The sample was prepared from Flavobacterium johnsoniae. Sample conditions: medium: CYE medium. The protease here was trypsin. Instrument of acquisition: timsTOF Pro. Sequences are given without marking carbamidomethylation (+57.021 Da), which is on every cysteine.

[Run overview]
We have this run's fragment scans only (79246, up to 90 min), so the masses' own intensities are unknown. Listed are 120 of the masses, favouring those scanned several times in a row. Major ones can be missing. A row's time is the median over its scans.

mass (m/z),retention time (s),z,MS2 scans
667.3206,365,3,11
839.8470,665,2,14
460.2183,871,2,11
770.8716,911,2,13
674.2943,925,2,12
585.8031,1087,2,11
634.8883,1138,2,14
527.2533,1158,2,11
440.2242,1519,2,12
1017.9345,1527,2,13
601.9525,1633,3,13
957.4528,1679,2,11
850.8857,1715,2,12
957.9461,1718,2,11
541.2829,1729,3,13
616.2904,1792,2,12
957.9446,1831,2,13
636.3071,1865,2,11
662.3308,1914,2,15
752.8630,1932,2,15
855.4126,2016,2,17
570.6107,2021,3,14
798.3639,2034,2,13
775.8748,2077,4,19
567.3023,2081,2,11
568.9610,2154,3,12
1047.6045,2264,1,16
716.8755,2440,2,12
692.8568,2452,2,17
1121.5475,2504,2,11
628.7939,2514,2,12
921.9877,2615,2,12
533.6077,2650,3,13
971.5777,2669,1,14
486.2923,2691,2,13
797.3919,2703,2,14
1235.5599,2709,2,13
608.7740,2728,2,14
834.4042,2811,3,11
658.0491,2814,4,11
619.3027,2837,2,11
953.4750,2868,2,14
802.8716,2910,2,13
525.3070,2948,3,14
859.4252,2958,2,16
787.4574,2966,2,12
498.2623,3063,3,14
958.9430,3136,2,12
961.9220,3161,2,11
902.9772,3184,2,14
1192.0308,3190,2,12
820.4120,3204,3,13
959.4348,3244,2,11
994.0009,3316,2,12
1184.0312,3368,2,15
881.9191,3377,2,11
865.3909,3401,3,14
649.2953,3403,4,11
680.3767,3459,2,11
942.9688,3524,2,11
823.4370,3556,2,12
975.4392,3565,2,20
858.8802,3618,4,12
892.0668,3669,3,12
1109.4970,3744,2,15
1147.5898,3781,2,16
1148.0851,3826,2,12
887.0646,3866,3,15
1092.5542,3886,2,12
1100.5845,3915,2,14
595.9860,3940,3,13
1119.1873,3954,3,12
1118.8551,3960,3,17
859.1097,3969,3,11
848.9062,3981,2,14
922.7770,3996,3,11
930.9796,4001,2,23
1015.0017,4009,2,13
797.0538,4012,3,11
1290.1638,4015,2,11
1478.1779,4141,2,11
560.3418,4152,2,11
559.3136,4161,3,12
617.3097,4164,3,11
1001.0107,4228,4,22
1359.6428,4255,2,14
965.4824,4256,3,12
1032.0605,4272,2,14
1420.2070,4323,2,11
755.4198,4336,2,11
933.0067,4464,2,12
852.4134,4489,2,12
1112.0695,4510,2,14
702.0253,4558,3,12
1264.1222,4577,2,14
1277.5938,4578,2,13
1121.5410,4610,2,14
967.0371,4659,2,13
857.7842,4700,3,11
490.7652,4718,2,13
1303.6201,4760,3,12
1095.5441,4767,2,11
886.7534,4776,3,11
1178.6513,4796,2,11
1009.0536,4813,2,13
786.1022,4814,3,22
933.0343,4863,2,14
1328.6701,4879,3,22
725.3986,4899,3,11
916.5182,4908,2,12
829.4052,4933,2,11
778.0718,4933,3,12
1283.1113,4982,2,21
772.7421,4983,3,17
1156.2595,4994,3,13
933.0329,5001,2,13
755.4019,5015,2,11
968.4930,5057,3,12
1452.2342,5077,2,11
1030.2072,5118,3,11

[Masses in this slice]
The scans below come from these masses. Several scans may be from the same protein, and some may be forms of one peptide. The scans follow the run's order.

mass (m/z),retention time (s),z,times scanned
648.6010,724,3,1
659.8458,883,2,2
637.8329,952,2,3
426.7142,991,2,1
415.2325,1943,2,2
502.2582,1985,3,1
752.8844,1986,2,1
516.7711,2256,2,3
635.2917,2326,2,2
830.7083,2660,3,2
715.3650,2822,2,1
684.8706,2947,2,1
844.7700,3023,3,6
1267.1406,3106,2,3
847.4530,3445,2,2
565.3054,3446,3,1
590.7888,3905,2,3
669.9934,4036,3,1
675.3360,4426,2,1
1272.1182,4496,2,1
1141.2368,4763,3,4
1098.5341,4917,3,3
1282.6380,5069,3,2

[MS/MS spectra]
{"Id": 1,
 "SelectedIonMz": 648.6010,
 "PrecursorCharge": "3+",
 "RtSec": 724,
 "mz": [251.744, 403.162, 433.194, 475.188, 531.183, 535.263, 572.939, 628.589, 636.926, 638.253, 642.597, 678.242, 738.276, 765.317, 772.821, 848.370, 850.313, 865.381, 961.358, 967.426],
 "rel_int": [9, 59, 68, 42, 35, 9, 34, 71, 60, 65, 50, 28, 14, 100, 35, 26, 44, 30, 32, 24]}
Candidate sequences:
1. FDHYDNQGTTDDTTGQ[+0.9840]K (70%)
2. FDHYDN[+0.9840]QGTTDDTTGQK (5%)
3. another sequence or form (25%)
Positional isomers that this scan does not fully resolve.
Peak labels (top candidate): 535.263 = y5, 765.317 = y7, 967.426 = y9, 772.821 = y14++, 678.242 = b5, 848.370 = y8-H2O, 642.597 = prec-H2O+++

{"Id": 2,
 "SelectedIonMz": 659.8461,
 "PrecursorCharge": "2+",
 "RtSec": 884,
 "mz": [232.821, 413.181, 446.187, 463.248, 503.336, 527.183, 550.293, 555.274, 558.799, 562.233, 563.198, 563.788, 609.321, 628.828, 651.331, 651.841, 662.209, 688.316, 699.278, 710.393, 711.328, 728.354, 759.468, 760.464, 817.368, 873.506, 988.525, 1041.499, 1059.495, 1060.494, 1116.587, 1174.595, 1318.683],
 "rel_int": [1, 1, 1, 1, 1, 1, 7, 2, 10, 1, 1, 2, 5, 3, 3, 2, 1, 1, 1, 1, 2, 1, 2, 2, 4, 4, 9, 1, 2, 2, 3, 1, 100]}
Candidate sequences:
1. TTQDNKEIELK (99%)
Peak labels: 759.468 = y6, 873.506 = y7, 988.525 = y8, 1116.587 = y9, 558.799 = y9++, 609.321 = y10++, 446.187 = b4, 688.316 = b6, 817.368 = b7, 1059.495 = b9, 651.331 = prec-NH3++, 1318.683 = prec, 1060.494 = b9 13C

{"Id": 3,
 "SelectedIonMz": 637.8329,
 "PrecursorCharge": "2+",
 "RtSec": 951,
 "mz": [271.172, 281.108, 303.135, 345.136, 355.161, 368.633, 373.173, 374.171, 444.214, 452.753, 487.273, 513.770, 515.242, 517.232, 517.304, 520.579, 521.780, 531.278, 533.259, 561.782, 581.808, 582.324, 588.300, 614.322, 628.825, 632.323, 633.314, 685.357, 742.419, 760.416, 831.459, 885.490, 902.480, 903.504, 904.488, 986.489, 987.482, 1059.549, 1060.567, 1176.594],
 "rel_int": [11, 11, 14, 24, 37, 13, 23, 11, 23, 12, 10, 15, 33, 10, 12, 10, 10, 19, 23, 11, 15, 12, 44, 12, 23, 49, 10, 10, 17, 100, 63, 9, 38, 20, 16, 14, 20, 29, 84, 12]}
Candidate sequences:
1. VDSAAAKVEDAAK (99%)
Peak labels: 533.259 = y5, 632.323 = y6, 760.416 = y7, 831.459 = y8, 902.480 = y9, 487.273 = y10++, 1060.567 = y11, 588.300 = y12++, 373.173 = b4, 444.214 = b5, 515.242 = b6, 742.419 = b8, 986.489 = b10, 614.322 = y6-H2O, 521.780 = y11-H2O++, 355.161 = b4-H2O, 628.825 = prec-H2O++

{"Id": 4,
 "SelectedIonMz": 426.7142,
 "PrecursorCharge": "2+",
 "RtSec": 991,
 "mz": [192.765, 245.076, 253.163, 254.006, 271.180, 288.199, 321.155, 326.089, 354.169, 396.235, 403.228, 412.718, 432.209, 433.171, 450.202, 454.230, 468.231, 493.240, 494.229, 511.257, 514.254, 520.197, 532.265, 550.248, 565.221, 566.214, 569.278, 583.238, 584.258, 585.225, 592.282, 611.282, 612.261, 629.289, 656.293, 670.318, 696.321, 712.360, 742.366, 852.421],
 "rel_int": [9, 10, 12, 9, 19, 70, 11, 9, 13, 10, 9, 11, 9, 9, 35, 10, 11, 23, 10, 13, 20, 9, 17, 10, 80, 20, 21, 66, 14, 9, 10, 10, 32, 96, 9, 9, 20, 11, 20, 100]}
Candidate sequences: unidentified

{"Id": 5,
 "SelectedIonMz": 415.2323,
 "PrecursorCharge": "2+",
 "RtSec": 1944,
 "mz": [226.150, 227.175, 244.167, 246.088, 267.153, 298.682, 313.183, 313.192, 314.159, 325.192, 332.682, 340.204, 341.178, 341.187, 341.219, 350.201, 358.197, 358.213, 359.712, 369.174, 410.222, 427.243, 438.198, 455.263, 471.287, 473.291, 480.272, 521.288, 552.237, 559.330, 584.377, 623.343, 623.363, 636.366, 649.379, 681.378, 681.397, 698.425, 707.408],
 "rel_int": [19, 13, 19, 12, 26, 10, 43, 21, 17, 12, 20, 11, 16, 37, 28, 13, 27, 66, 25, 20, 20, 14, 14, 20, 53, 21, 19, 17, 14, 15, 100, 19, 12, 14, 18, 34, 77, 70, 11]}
Candidate sequences:
1. MNLINPK (99%)
Peak labels: 244.167 = y2, 358.213 = y3, 471.287 = y4, 584.377 = y5, 698.425 = y6, 246.088 = b2, 341.178 = y3-NH3, 681.397 = y6-NH3, 227.175 = int. LI, 341.219 = int. NLI, 455.263 = int. NLIN

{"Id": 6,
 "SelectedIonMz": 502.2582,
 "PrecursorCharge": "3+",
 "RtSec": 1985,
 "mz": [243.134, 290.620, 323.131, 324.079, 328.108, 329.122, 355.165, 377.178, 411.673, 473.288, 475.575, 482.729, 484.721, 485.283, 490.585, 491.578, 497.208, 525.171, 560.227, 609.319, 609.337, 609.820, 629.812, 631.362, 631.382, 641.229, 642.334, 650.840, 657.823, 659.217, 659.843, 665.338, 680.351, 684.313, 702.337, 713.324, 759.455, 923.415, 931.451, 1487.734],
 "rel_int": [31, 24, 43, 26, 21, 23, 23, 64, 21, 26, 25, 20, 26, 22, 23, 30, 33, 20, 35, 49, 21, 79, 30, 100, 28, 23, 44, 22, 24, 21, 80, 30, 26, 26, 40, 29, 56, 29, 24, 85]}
Candidate sequences:
1. WTTQDNKEIELK (90%)
Peak labels: 631.362 = y5, 759.455 = y6, 609.319 = y10++, 659.843 = y11++, 650.840 = y11-H2O++

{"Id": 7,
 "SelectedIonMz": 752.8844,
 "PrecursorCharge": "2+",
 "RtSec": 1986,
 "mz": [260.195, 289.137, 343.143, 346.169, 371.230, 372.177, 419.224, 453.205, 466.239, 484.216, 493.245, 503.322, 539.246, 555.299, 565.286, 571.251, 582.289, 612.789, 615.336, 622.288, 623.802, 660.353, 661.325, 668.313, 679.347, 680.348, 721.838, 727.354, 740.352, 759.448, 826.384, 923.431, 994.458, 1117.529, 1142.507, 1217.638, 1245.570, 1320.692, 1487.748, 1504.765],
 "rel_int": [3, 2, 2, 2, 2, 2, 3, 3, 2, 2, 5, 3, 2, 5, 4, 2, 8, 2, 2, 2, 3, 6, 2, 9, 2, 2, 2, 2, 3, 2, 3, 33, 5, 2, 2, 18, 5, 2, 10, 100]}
Candidate sequences:
1. WTTQDNKEIELK (90%)
Peak labels: 260.195 = y2, 759.448 = y6, 1217.638 = y10, 1245.570 = b10, 371.230 = y3-H2O, 1504.765 = prec
Apparently also in the isolation window: YVTFAPSAPGHDSR, 2+, precursor 752.86. Ions: 582.289 = b5, 668.313 = y6, 679.347 = b6, 826.384 = y8, 923.431 = y9

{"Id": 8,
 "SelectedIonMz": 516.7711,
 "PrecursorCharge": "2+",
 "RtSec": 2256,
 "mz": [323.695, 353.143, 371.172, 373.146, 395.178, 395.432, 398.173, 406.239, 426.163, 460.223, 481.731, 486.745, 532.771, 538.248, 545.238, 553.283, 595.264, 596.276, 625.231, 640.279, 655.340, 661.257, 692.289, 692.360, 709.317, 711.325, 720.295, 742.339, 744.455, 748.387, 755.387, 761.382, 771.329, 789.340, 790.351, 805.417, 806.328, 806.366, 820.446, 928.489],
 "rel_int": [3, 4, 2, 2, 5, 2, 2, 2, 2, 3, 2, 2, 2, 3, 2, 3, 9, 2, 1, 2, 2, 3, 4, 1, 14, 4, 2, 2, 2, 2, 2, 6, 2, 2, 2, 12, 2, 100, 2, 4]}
Candidate sequences:
1. LLPNGEFDK (99%)
Peak labels: 538.248 = y4, 595.264 = y5, 709.317 = y6, 806.366 = y7, 460.223 = y8++, 692.289 = y6-NH3, 789.340 = y7-NH3, 395.178 = y7-NH3++

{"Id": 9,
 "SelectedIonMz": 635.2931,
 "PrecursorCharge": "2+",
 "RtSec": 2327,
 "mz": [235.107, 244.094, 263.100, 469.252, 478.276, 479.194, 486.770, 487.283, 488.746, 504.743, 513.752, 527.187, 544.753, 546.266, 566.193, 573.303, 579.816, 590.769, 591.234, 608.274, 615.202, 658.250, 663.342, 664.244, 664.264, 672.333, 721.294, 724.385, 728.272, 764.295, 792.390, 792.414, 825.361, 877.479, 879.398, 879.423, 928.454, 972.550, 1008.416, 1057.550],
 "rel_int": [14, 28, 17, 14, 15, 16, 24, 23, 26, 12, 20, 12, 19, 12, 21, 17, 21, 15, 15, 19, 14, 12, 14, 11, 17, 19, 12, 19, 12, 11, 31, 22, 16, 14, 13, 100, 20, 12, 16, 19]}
Candidate sequences:
1. AGDFSQ[+0.9840]NAFSPK (65%)
2. AGDFSQN[+0.9840]AFSPK (10%)
3. another sequence or form (25%)
Positional isomers that this scan does not fully resolve.
Peak labels (top candidate): 478.276 = y4, 663.342 = y6, 792.390 = y7, 879.423 = y8, 513.752 = y9++, 244.094 = b3, 504.743 = y9-H2O++, 590.769 = y11-H2O++, 1008.416 = b10-H2O

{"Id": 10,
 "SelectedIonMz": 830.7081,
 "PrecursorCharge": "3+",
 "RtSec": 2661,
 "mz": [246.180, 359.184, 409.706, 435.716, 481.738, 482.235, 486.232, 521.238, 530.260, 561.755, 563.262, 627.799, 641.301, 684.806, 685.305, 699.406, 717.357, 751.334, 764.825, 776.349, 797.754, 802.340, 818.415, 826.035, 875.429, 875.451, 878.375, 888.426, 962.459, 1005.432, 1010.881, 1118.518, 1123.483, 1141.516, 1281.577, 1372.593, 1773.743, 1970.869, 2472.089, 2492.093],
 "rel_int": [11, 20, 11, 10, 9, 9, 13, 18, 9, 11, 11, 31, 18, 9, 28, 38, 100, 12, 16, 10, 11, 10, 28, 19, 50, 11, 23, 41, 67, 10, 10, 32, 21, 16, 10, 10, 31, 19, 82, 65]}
Candidate sequences:
1. ISKDDDTITEYSCSGTPVDCVK (90%)
Peak labels: 246.180 = y2, 521.238 = y4, 717.357 = y6, 359.184 = y6++, 818.415 = y7, 409.706 = y7++, 875.429 = y8, 962.459 = y9, 481.738 = y9++, 561.755 = y10++, 1372.593 = y12, 888.426 = b8, 1118.518 = b10, 1281.577 = b11, 641.301 = b11++, 684.806 = b12++, 764.825 = b13++, 1773.743 = b16, 435.716 = b8-H2O++, 486.232 = b9-H2O++, 878.375 = b16-H2O++, 482.235 = y9++ 13C

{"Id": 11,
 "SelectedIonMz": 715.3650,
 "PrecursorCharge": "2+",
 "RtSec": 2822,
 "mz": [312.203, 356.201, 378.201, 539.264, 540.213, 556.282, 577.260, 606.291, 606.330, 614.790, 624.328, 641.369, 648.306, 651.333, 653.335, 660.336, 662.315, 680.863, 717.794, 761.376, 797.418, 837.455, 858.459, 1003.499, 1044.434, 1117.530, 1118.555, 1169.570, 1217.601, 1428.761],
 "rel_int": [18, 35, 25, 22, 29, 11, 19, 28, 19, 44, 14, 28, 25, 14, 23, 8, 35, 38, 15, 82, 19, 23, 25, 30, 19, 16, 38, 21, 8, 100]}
Candidate sequences:
1. ALQNELLASDEAR (99%)
Peak labels: 577.260 = y5, 648.306 = y6, 761.376 = y7, 1003.499 = y9, 1117.530 = y10, 556.282 = b5, 614.790 = y11-NH3++, 651.333 = b6-H2O

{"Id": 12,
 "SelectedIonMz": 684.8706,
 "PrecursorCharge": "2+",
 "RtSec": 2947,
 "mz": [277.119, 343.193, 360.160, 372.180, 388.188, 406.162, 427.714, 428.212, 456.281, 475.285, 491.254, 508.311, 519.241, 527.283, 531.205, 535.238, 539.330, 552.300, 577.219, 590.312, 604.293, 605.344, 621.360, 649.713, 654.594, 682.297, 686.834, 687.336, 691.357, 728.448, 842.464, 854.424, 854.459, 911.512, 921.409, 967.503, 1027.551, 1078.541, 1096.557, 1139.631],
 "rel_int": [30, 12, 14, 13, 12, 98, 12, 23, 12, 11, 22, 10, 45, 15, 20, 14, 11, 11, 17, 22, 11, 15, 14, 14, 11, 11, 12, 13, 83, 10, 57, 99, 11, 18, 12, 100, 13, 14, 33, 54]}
Candidate sequences:
1. VKDIVTADPSLPN (65%)
2. another sequence or form (35%)
Peak labels: 527.283 = y5, 343.193 = b3, 456.281 = b4, 842.464 = b8, 1139.631 = b11

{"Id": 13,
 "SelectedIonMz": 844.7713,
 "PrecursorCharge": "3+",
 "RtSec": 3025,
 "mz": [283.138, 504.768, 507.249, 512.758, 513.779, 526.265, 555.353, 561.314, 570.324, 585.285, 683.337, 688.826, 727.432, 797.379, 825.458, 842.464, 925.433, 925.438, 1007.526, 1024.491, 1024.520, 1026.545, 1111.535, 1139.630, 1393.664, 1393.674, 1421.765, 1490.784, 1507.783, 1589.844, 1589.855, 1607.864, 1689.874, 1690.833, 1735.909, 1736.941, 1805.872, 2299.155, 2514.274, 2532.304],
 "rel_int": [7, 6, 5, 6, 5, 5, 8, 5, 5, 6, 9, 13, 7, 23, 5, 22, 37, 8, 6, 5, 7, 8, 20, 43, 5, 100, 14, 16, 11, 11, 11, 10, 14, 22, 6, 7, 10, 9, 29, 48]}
Candidate sequences:
1. VKDIVTADPSLPNASVQNGTQYSK (90%)
Peak labels: 683.337 = y6, 797.379 = y7, 925.438 = y8, 1024.520 = y9, 512.758 = y9++, 1111.535 = y10, 1393.674 = y13, 1690.833 = y16, 1805.872 = y17, 555.353 = b5, 727.432 = b7, 842.464 = b8, 1026.545 = b10, 513.779 = b10++, 1139.630 = b11, 570.324 = b11++, 1421.765 = b14, 1607.864 = b16, 1735.909 = b17, 2299.155 = b22, 507.249 = y4-H2O, 688.826 = y13-NH3++, 504.768 = b10-H2O++, 561.314 = b11-H2O++, 1490.784 = b15-H2O, 1589.855 = b16-H2O, 2532.304 = prec, 283.138 = int. PNA

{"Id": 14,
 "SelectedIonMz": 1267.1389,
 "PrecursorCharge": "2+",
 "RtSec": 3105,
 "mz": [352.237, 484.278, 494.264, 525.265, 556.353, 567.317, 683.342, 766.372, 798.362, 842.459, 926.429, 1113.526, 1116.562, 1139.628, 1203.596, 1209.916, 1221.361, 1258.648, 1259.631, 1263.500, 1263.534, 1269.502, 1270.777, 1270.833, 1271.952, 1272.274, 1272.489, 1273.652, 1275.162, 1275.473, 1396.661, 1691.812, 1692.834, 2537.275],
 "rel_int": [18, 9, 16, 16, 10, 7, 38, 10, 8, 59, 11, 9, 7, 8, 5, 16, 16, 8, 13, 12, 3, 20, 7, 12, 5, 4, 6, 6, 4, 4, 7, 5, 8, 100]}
Compared with scan 13, this peptide measures about 0.97 Da heavier. The peaks in common include that scan's b8, b11 and y6. Shifted by that mass: scan 13's y7 to 798.362, y8 to 926.429, y16 to 1691.812.
Candidate sequences:
1. VKDIVTADPSLPNASVQN[+0.9840]GTQYSK (90%)
Peak labels: 525.265 = y4, 683.342 = y6, 798.362 = y7, 926.429 = y8, 1691.812 = y16, 842.459 = b8, 1139.628 = b11

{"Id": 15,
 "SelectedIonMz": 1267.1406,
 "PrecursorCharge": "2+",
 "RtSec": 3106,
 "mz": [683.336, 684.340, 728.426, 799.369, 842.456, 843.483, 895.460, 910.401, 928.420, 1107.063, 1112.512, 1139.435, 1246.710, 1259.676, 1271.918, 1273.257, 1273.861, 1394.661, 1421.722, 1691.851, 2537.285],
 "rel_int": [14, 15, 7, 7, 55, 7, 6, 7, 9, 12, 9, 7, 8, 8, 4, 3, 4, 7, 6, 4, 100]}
Against scan 13, this peptide measures about 0.97 Da heavier. Shared peaks include that scan's b8 and y6. Moved by the same mass: scan 13's y10 to 1112.512, y13 to 1394.661.
Candidate sequences:
1. VKDIVTADPSLPNASVQN[+0.9840]GTQYSK (55%)
2. another sequence or form (45%)
Peak labels: 683.336 = y6, 1112.512 = y10, 1394.661 = y13, 1691.851 = y16, 842.456 = b8

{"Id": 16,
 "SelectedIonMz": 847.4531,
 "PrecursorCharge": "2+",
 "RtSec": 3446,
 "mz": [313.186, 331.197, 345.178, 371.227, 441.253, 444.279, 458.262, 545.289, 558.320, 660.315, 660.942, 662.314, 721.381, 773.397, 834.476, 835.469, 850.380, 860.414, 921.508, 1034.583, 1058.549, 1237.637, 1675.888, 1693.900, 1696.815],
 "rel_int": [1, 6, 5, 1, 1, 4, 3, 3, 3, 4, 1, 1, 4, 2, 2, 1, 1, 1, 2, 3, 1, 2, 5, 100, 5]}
Candidate sequences:
1. SKEISDLSIYNLPSK (99%)
Peak labels: 331.197 = y3, 444.279 = y4, 558.320 = y5, 721.381 = y6, 834.476 = y7, 921.508 = y8, 1034.583 = y9, 345.178 = b3, 458.262 = b4, 545.289 = b5, 660.315 = b6, 773.397 = b7, 860.414 = b8, 313.186 = y3-H2O, 1693.900 = prec, 371.227 = int. KEI

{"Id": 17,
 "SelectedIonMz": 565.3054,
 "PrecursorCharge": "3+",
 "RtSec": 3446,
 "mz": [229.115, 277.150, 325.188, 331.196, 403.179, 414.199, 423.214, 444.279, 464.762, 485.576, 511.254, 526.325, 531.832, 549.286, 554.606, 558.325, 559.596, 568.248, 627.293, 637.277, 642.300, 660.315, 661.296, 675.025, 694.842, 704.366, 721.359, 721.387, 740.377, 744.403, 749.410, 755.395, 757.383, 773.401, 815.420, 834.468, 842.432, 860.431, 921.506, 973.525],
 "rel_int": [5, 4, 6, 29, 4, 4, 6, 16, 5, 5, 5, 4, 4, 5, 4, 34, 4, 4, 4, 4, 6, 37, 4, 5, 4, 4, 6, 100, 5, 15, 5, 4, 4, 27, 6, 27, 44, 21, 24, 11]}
Same neutral mass as scan 16, at another charge and at about the same time. The peaks in common include scan 16's b7, b8, y3, y4, y5, y6, y7 and y8.
Candidate sequences:
1. SKEISDLSIYNLPSK (99%)
Peak labels: 331.196 = y3, 444.279 = y4, 558.325 = y5, 721.387 = y6, 834.468 = y7, 921.506 = y8, 660.315 = b6, 773.401 = b7, 860.431 = b8, 973.525 = b9, 704.366 = y6-NH3, 642.300 = b6-H2O, 755.395 = b7-H2O, 842.432 = b8-H2O, 325.188 = int. NLP, 403.179 = int. SDLS

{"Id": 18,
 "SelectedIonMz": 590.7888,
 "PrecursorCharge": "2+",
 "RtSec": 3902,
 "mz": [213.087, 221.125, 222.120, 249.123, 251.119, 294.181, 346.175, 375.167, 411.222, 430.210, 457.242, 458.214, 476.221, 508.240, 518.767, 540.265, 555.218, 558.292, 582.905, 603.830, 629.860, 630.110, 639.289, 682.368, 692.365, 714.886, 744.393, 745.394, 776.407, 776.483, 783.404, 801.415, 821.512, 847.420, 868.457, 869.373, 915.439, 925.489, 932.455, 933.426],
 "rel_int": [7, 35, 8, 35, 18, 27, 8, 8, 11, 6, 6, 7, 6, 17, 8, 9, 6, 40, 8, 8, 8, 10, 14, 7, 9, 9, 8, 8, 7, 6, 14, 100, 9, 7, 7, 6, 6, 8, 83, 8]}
Candidate sequences:
1. TFMGSVTYKF (99%)
Peak labels: 294.181 = y2, 457.242 = y3, 558.292 = y4, 744.393 = y6, 801.415 = y7, 932.455 = y8, 540.265 = y9++, 249.123 = b2, 783.404 = y7-H2O, 458.214 = y8-NH3++, 375.167 = int. MGSV

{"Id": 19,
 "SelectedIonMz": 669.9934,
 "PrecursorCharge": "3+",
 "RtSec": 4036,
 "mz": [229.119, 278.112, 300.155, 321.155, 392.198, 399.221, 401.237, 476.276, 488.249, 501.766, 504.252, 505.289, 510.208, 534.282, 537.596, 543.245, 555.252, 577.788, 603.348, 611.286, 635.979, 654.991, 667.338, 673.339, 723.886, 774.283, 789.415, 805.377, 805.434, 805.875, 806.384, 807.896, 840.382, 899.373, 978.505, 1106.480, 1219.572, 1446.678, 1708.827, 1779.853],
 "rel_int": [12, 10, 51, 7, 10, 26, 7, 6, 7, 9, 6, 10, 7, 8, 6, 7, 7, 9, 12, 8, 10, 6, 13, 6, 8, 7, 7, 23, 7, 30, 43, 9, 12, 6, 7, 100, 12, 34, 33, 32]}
Candidate sequences:
1. DIAVYNLIPVHDDAHCR (90%)
Peak labels: 543.245 = y4, 1106.480 = y9, 1219.572 = y10, 1446.678 = y12, 805.377 = y13++, 1708.827 = y14, 1779.853 = y15, 229.119 = b2, 300.155 = b3, 399.221 = b4, 789.415 = b7, 667.338 = b12-NH3++, 278.112 = int. YN, 805.875 = y13++ 13C, 806.384 = y13++ 13C2

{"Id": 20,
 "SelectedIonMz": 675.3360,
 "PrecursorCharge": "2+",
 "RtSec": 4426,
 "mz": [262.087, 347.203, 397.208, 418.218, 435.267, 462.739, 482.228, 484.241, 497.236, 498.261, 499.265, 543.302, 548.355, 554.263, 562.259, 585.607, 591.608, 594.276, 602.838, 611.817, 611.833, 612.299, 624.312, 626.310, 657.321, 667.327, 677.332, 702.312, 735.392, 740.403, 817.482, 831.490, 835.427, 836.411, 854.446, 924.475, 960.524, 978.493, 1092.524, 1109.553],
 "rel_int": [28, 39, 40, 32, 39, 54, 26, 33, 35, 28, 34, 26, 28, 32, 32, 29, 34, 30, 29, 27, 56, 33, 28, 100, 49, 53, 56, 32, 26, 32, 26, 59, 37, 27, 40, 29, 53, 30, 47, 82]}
Candidate sequences:
1. M[+15.9949]NQEPWLFLR (90%)
Peak labels: 435.267 = y3, 548.355 = y4, 831.490 = y6, 960.524 = y7, 262.087 = b2

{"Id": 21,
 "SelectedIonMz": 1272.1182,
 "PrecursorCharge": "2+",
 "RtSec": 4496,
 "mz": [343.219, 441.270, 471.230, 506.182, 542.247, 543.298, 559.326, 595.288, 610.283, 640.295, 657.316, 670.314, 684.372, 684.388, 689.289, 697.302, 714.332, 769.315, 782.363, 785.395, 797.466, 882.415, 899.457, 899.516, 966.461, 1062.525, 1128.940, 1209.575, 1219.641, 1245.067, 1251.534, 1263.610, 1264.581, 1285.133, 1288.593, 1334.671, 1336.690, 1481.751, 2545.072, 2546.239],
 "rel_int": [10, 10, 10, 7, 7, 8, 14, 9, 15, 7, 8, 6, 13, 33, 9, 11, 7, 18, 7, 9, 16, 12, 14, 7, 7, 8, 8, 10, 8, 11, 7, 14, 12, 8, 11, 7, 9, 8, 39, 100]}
Candidate sequences:
1. VNNLTDELYFN[+0.9840]GYTTINVQAPR (90%)
Peak labels: 684.372 = y6, 797.466 = y7, 1219.641 = y11, 1334.671 = y12, 1481.751 = y13, 657.316 = b6, 899.457 = b8, 1062.525 = b9, 1209.575 = b10, 640.295 = b6-NH3, 882.415 = b8-NH3, 1263.610 = prec-NH3++

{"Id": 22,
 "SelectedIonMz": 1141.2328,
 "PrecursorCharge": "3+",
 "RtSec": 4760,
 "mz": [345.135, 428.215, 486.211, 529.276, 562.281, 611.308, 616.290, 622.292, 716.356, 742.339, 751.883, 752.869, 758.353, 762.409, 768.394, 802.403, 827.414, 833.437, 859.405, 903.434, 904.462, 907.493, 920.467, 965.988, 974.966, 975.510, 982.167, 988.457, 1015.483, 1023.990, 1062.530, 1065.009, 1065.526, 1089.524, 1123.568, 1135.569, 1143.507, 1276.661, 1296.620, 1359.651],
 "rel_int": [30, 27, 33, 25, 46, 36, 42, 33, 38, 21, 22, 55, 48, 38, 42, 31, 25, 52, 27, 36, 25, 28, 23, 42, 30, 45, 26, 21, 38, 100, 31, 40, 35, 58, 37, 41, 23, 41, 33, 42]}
Candidate sequences:
1. KADAAATETVDSTAVAVDSAATVVDSAAATVDSAAAK (90%)
Peak labels: 562.281 = y6, 762.409 = y8, 833.437 = y9, 904.462 = y10, 975.510 = y11, 1062.530 = y12, 1276.661 = y14, 758.353 = b8, 859.405 = b9, 716.356 = b15++, 751.883 = b16++, 1023.990 = b22++, 611.308 = b7-H2O, 1143.507 = b12-NH3, 622.292 = b13-H2O++, 1015.483 = b22-NH3++, 1065.009 = b23-NH3++, 1135.569 = prec-NH3+++

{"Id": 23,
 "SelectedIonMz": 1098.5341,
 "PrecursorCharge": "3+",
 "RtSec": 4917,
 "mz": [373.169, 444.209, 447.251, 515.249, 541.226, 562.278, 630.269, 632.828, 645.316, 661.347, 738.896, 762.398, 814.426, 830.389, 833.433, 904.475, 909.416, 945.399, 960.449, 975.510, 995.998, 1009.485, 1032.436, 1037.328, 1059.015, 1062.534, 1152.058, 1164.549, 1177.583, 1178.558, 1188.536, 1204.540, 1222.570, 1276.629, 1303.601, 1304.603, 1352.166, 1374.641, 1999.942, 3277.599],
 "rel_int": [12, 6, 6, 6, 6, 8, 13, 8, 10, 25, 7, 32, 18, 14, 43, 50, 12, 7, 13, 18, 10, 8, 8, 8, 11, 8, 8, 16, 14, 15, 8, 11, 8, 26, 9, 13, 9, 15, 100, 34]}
Against scan 22, this peptide measures about 128.10 Da lighter. Recurring here: that scan's y6, y8, y9, y10, y11 and y12. Shifted by that mass: that scan's b8 to 630.269 (b7 here).
Candidate sequences:
1. ADAAATETVDSTAVAVDSAATVVDSAAATVDSAAAK (90%)
Peak labels: 447.251 = y5, 562.278 = y6, 661.347 = y7, 762.398 = y8, 833.433 = y9, 904.475 = y10, 975.510 = y11, 1062.534 = y12, 1177.583 = y13, 1276.629 = y14, 995.998 = y22++, 630.269 = b7, 830.389 = b9, 945.399 = b10, 1032.436 = b11, 1204.540 = b13, 1303.601 = b14, 1374.641 = b15, 1999.942 = b22-H2O, 373.169 = int. AATE, 1304.603 = b14 13C

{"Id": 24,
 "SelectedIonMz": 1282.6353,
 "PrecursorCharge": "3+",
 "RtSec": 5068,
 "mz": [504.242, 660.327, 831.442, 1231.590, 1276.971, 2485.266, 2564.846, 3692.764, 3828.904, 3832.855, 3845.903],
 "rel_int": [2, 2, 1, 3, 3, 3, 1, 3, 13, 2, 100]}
Candidate sequences:
1. QISPVDFSHSNIISVFNEAGELVFQQEGLGVNNEK (60%)
2. another sequence or form (40%)
Peak labels: 504.242 = y4, 660.327 = y6, 1276.971 = prec-NH3+++, 3845.903 = prec

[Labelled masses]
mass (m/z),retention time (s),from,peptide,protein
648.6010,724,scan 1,FDHYDNQGTTDDTTGQ[+0.9840]K (uncertain),"TonB-dependent siderophore receptor (A5FC34), if the peptide is right"
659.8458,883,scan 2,TTQDNKEIELK,Electron transport protein SCO1/SenC (A5FH72)
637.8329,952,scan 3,VDSAAAKVEDAAK,Lipoprotein (A0A1J7BT76)
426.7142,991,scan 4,no label,-
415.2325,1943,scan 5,MNLINPK,ydiU
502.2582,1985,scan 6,WTTQDNKEIELK,Electron transport protein SCO1/SenC (A5FH72)
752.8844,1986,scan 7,WTTQDNKEIELK,Electron transport protein SCO1/SenC (A5FH72)
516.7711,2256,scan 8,LLPNGEFDK,TonB-dependent siderophore receptor (A5FC34)
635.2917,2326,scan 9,AGDFSQ[+0.9840]NAFSPK (uncertain),"TonB-dependent siderophore receptor (A5FC34), if the peptide is right"
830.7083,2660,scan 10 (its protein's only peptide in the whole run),ISKDDDTITEYSCSGTPVDCVK,surE (rests on one peptide)
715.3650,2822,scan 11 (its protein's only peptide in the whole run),ALQNELLASDEAR,"Outer membrane protein, multidrug efflux system (A0A1M5RDS5) (rests on one peptide)"
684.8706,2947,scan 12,VKDIVTADPSLPN (uncertain),"TonB-dependent siderophore receptor (A5FC34), if the peptide is right"
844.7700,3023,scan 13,VKDIVTADPSLPNASVQNGTQYSK,TonB-dependent siderophore receptor (A5FC34)
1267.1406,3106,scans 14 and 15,VKDIVTADPSLPNASVQN[+0.9840]GTQYSK,TonB-dependent siderophore receptor (A5FC34)
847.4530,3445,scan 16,SKEISDLSIYNLPSK,Electron transport protein SCO1/SenC (A5FH72)
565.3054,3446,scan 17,SKEISDLSIYNLPSK,Electron transport protein SCO1/SenC (A5FH72)
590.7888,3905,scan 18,TFMGSVTYKF,TonB-dependent siderophore receptor (A5FC34)
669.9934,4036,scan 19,DIAVYNLIPVHDDAHCR,truA
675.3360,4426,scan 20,M[+15.9949]NQEPWLFLR,Electron transport protein SCO1/SenC (A5FH72)
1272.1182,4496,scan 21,VNNLTDELYFN[+0.9840]GYTTINVQAPR,TonB-dependent siderophore receptor (A5FC34)
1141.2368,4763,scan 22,KADAAATETVDSTAVAVDSAATVVDSAAATVDSAAAK,Lipoprotein (A0A1J7BT76)
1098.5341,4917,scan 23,ADAAATETVDSTAVAVDSAATVVDSAAATVDSAAAK,Lipoprotein (A0A1J7BT76)
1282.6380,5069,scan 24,QISPVDFSHSNIISVFNEAGELVFQQEGLGVNNEK (uncertain),"Electron transport protein SCO1/SenC (A5FH72), if the peptide is right"

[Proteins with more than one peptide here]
- Scans 2, 6, 7, 16, 17 and 20: 4 peptides of Electron transport protein SCO1/SenC (Fjoh_2416, A5FH72). These scans cover residues 31-57 and 125-134 of its 199 residues. Scan 24 may belong here too.
- Scans 3, 22 and 23: 3 peptides of Lipoprotein (BKM63_09630, A0A1J7BT76). These scans cover residues 21-70 of its 74 residues.
- Scans 8, 13, 14, 18 and 21: 4 peptides of TonB-dependent siderophore receptor (Fjoh_4221, A5FC34). These scans cover residues 469-477, 637-660 and 764-795 of its 795 residues. Scans 1, 9, 12 and 15 may belong here too.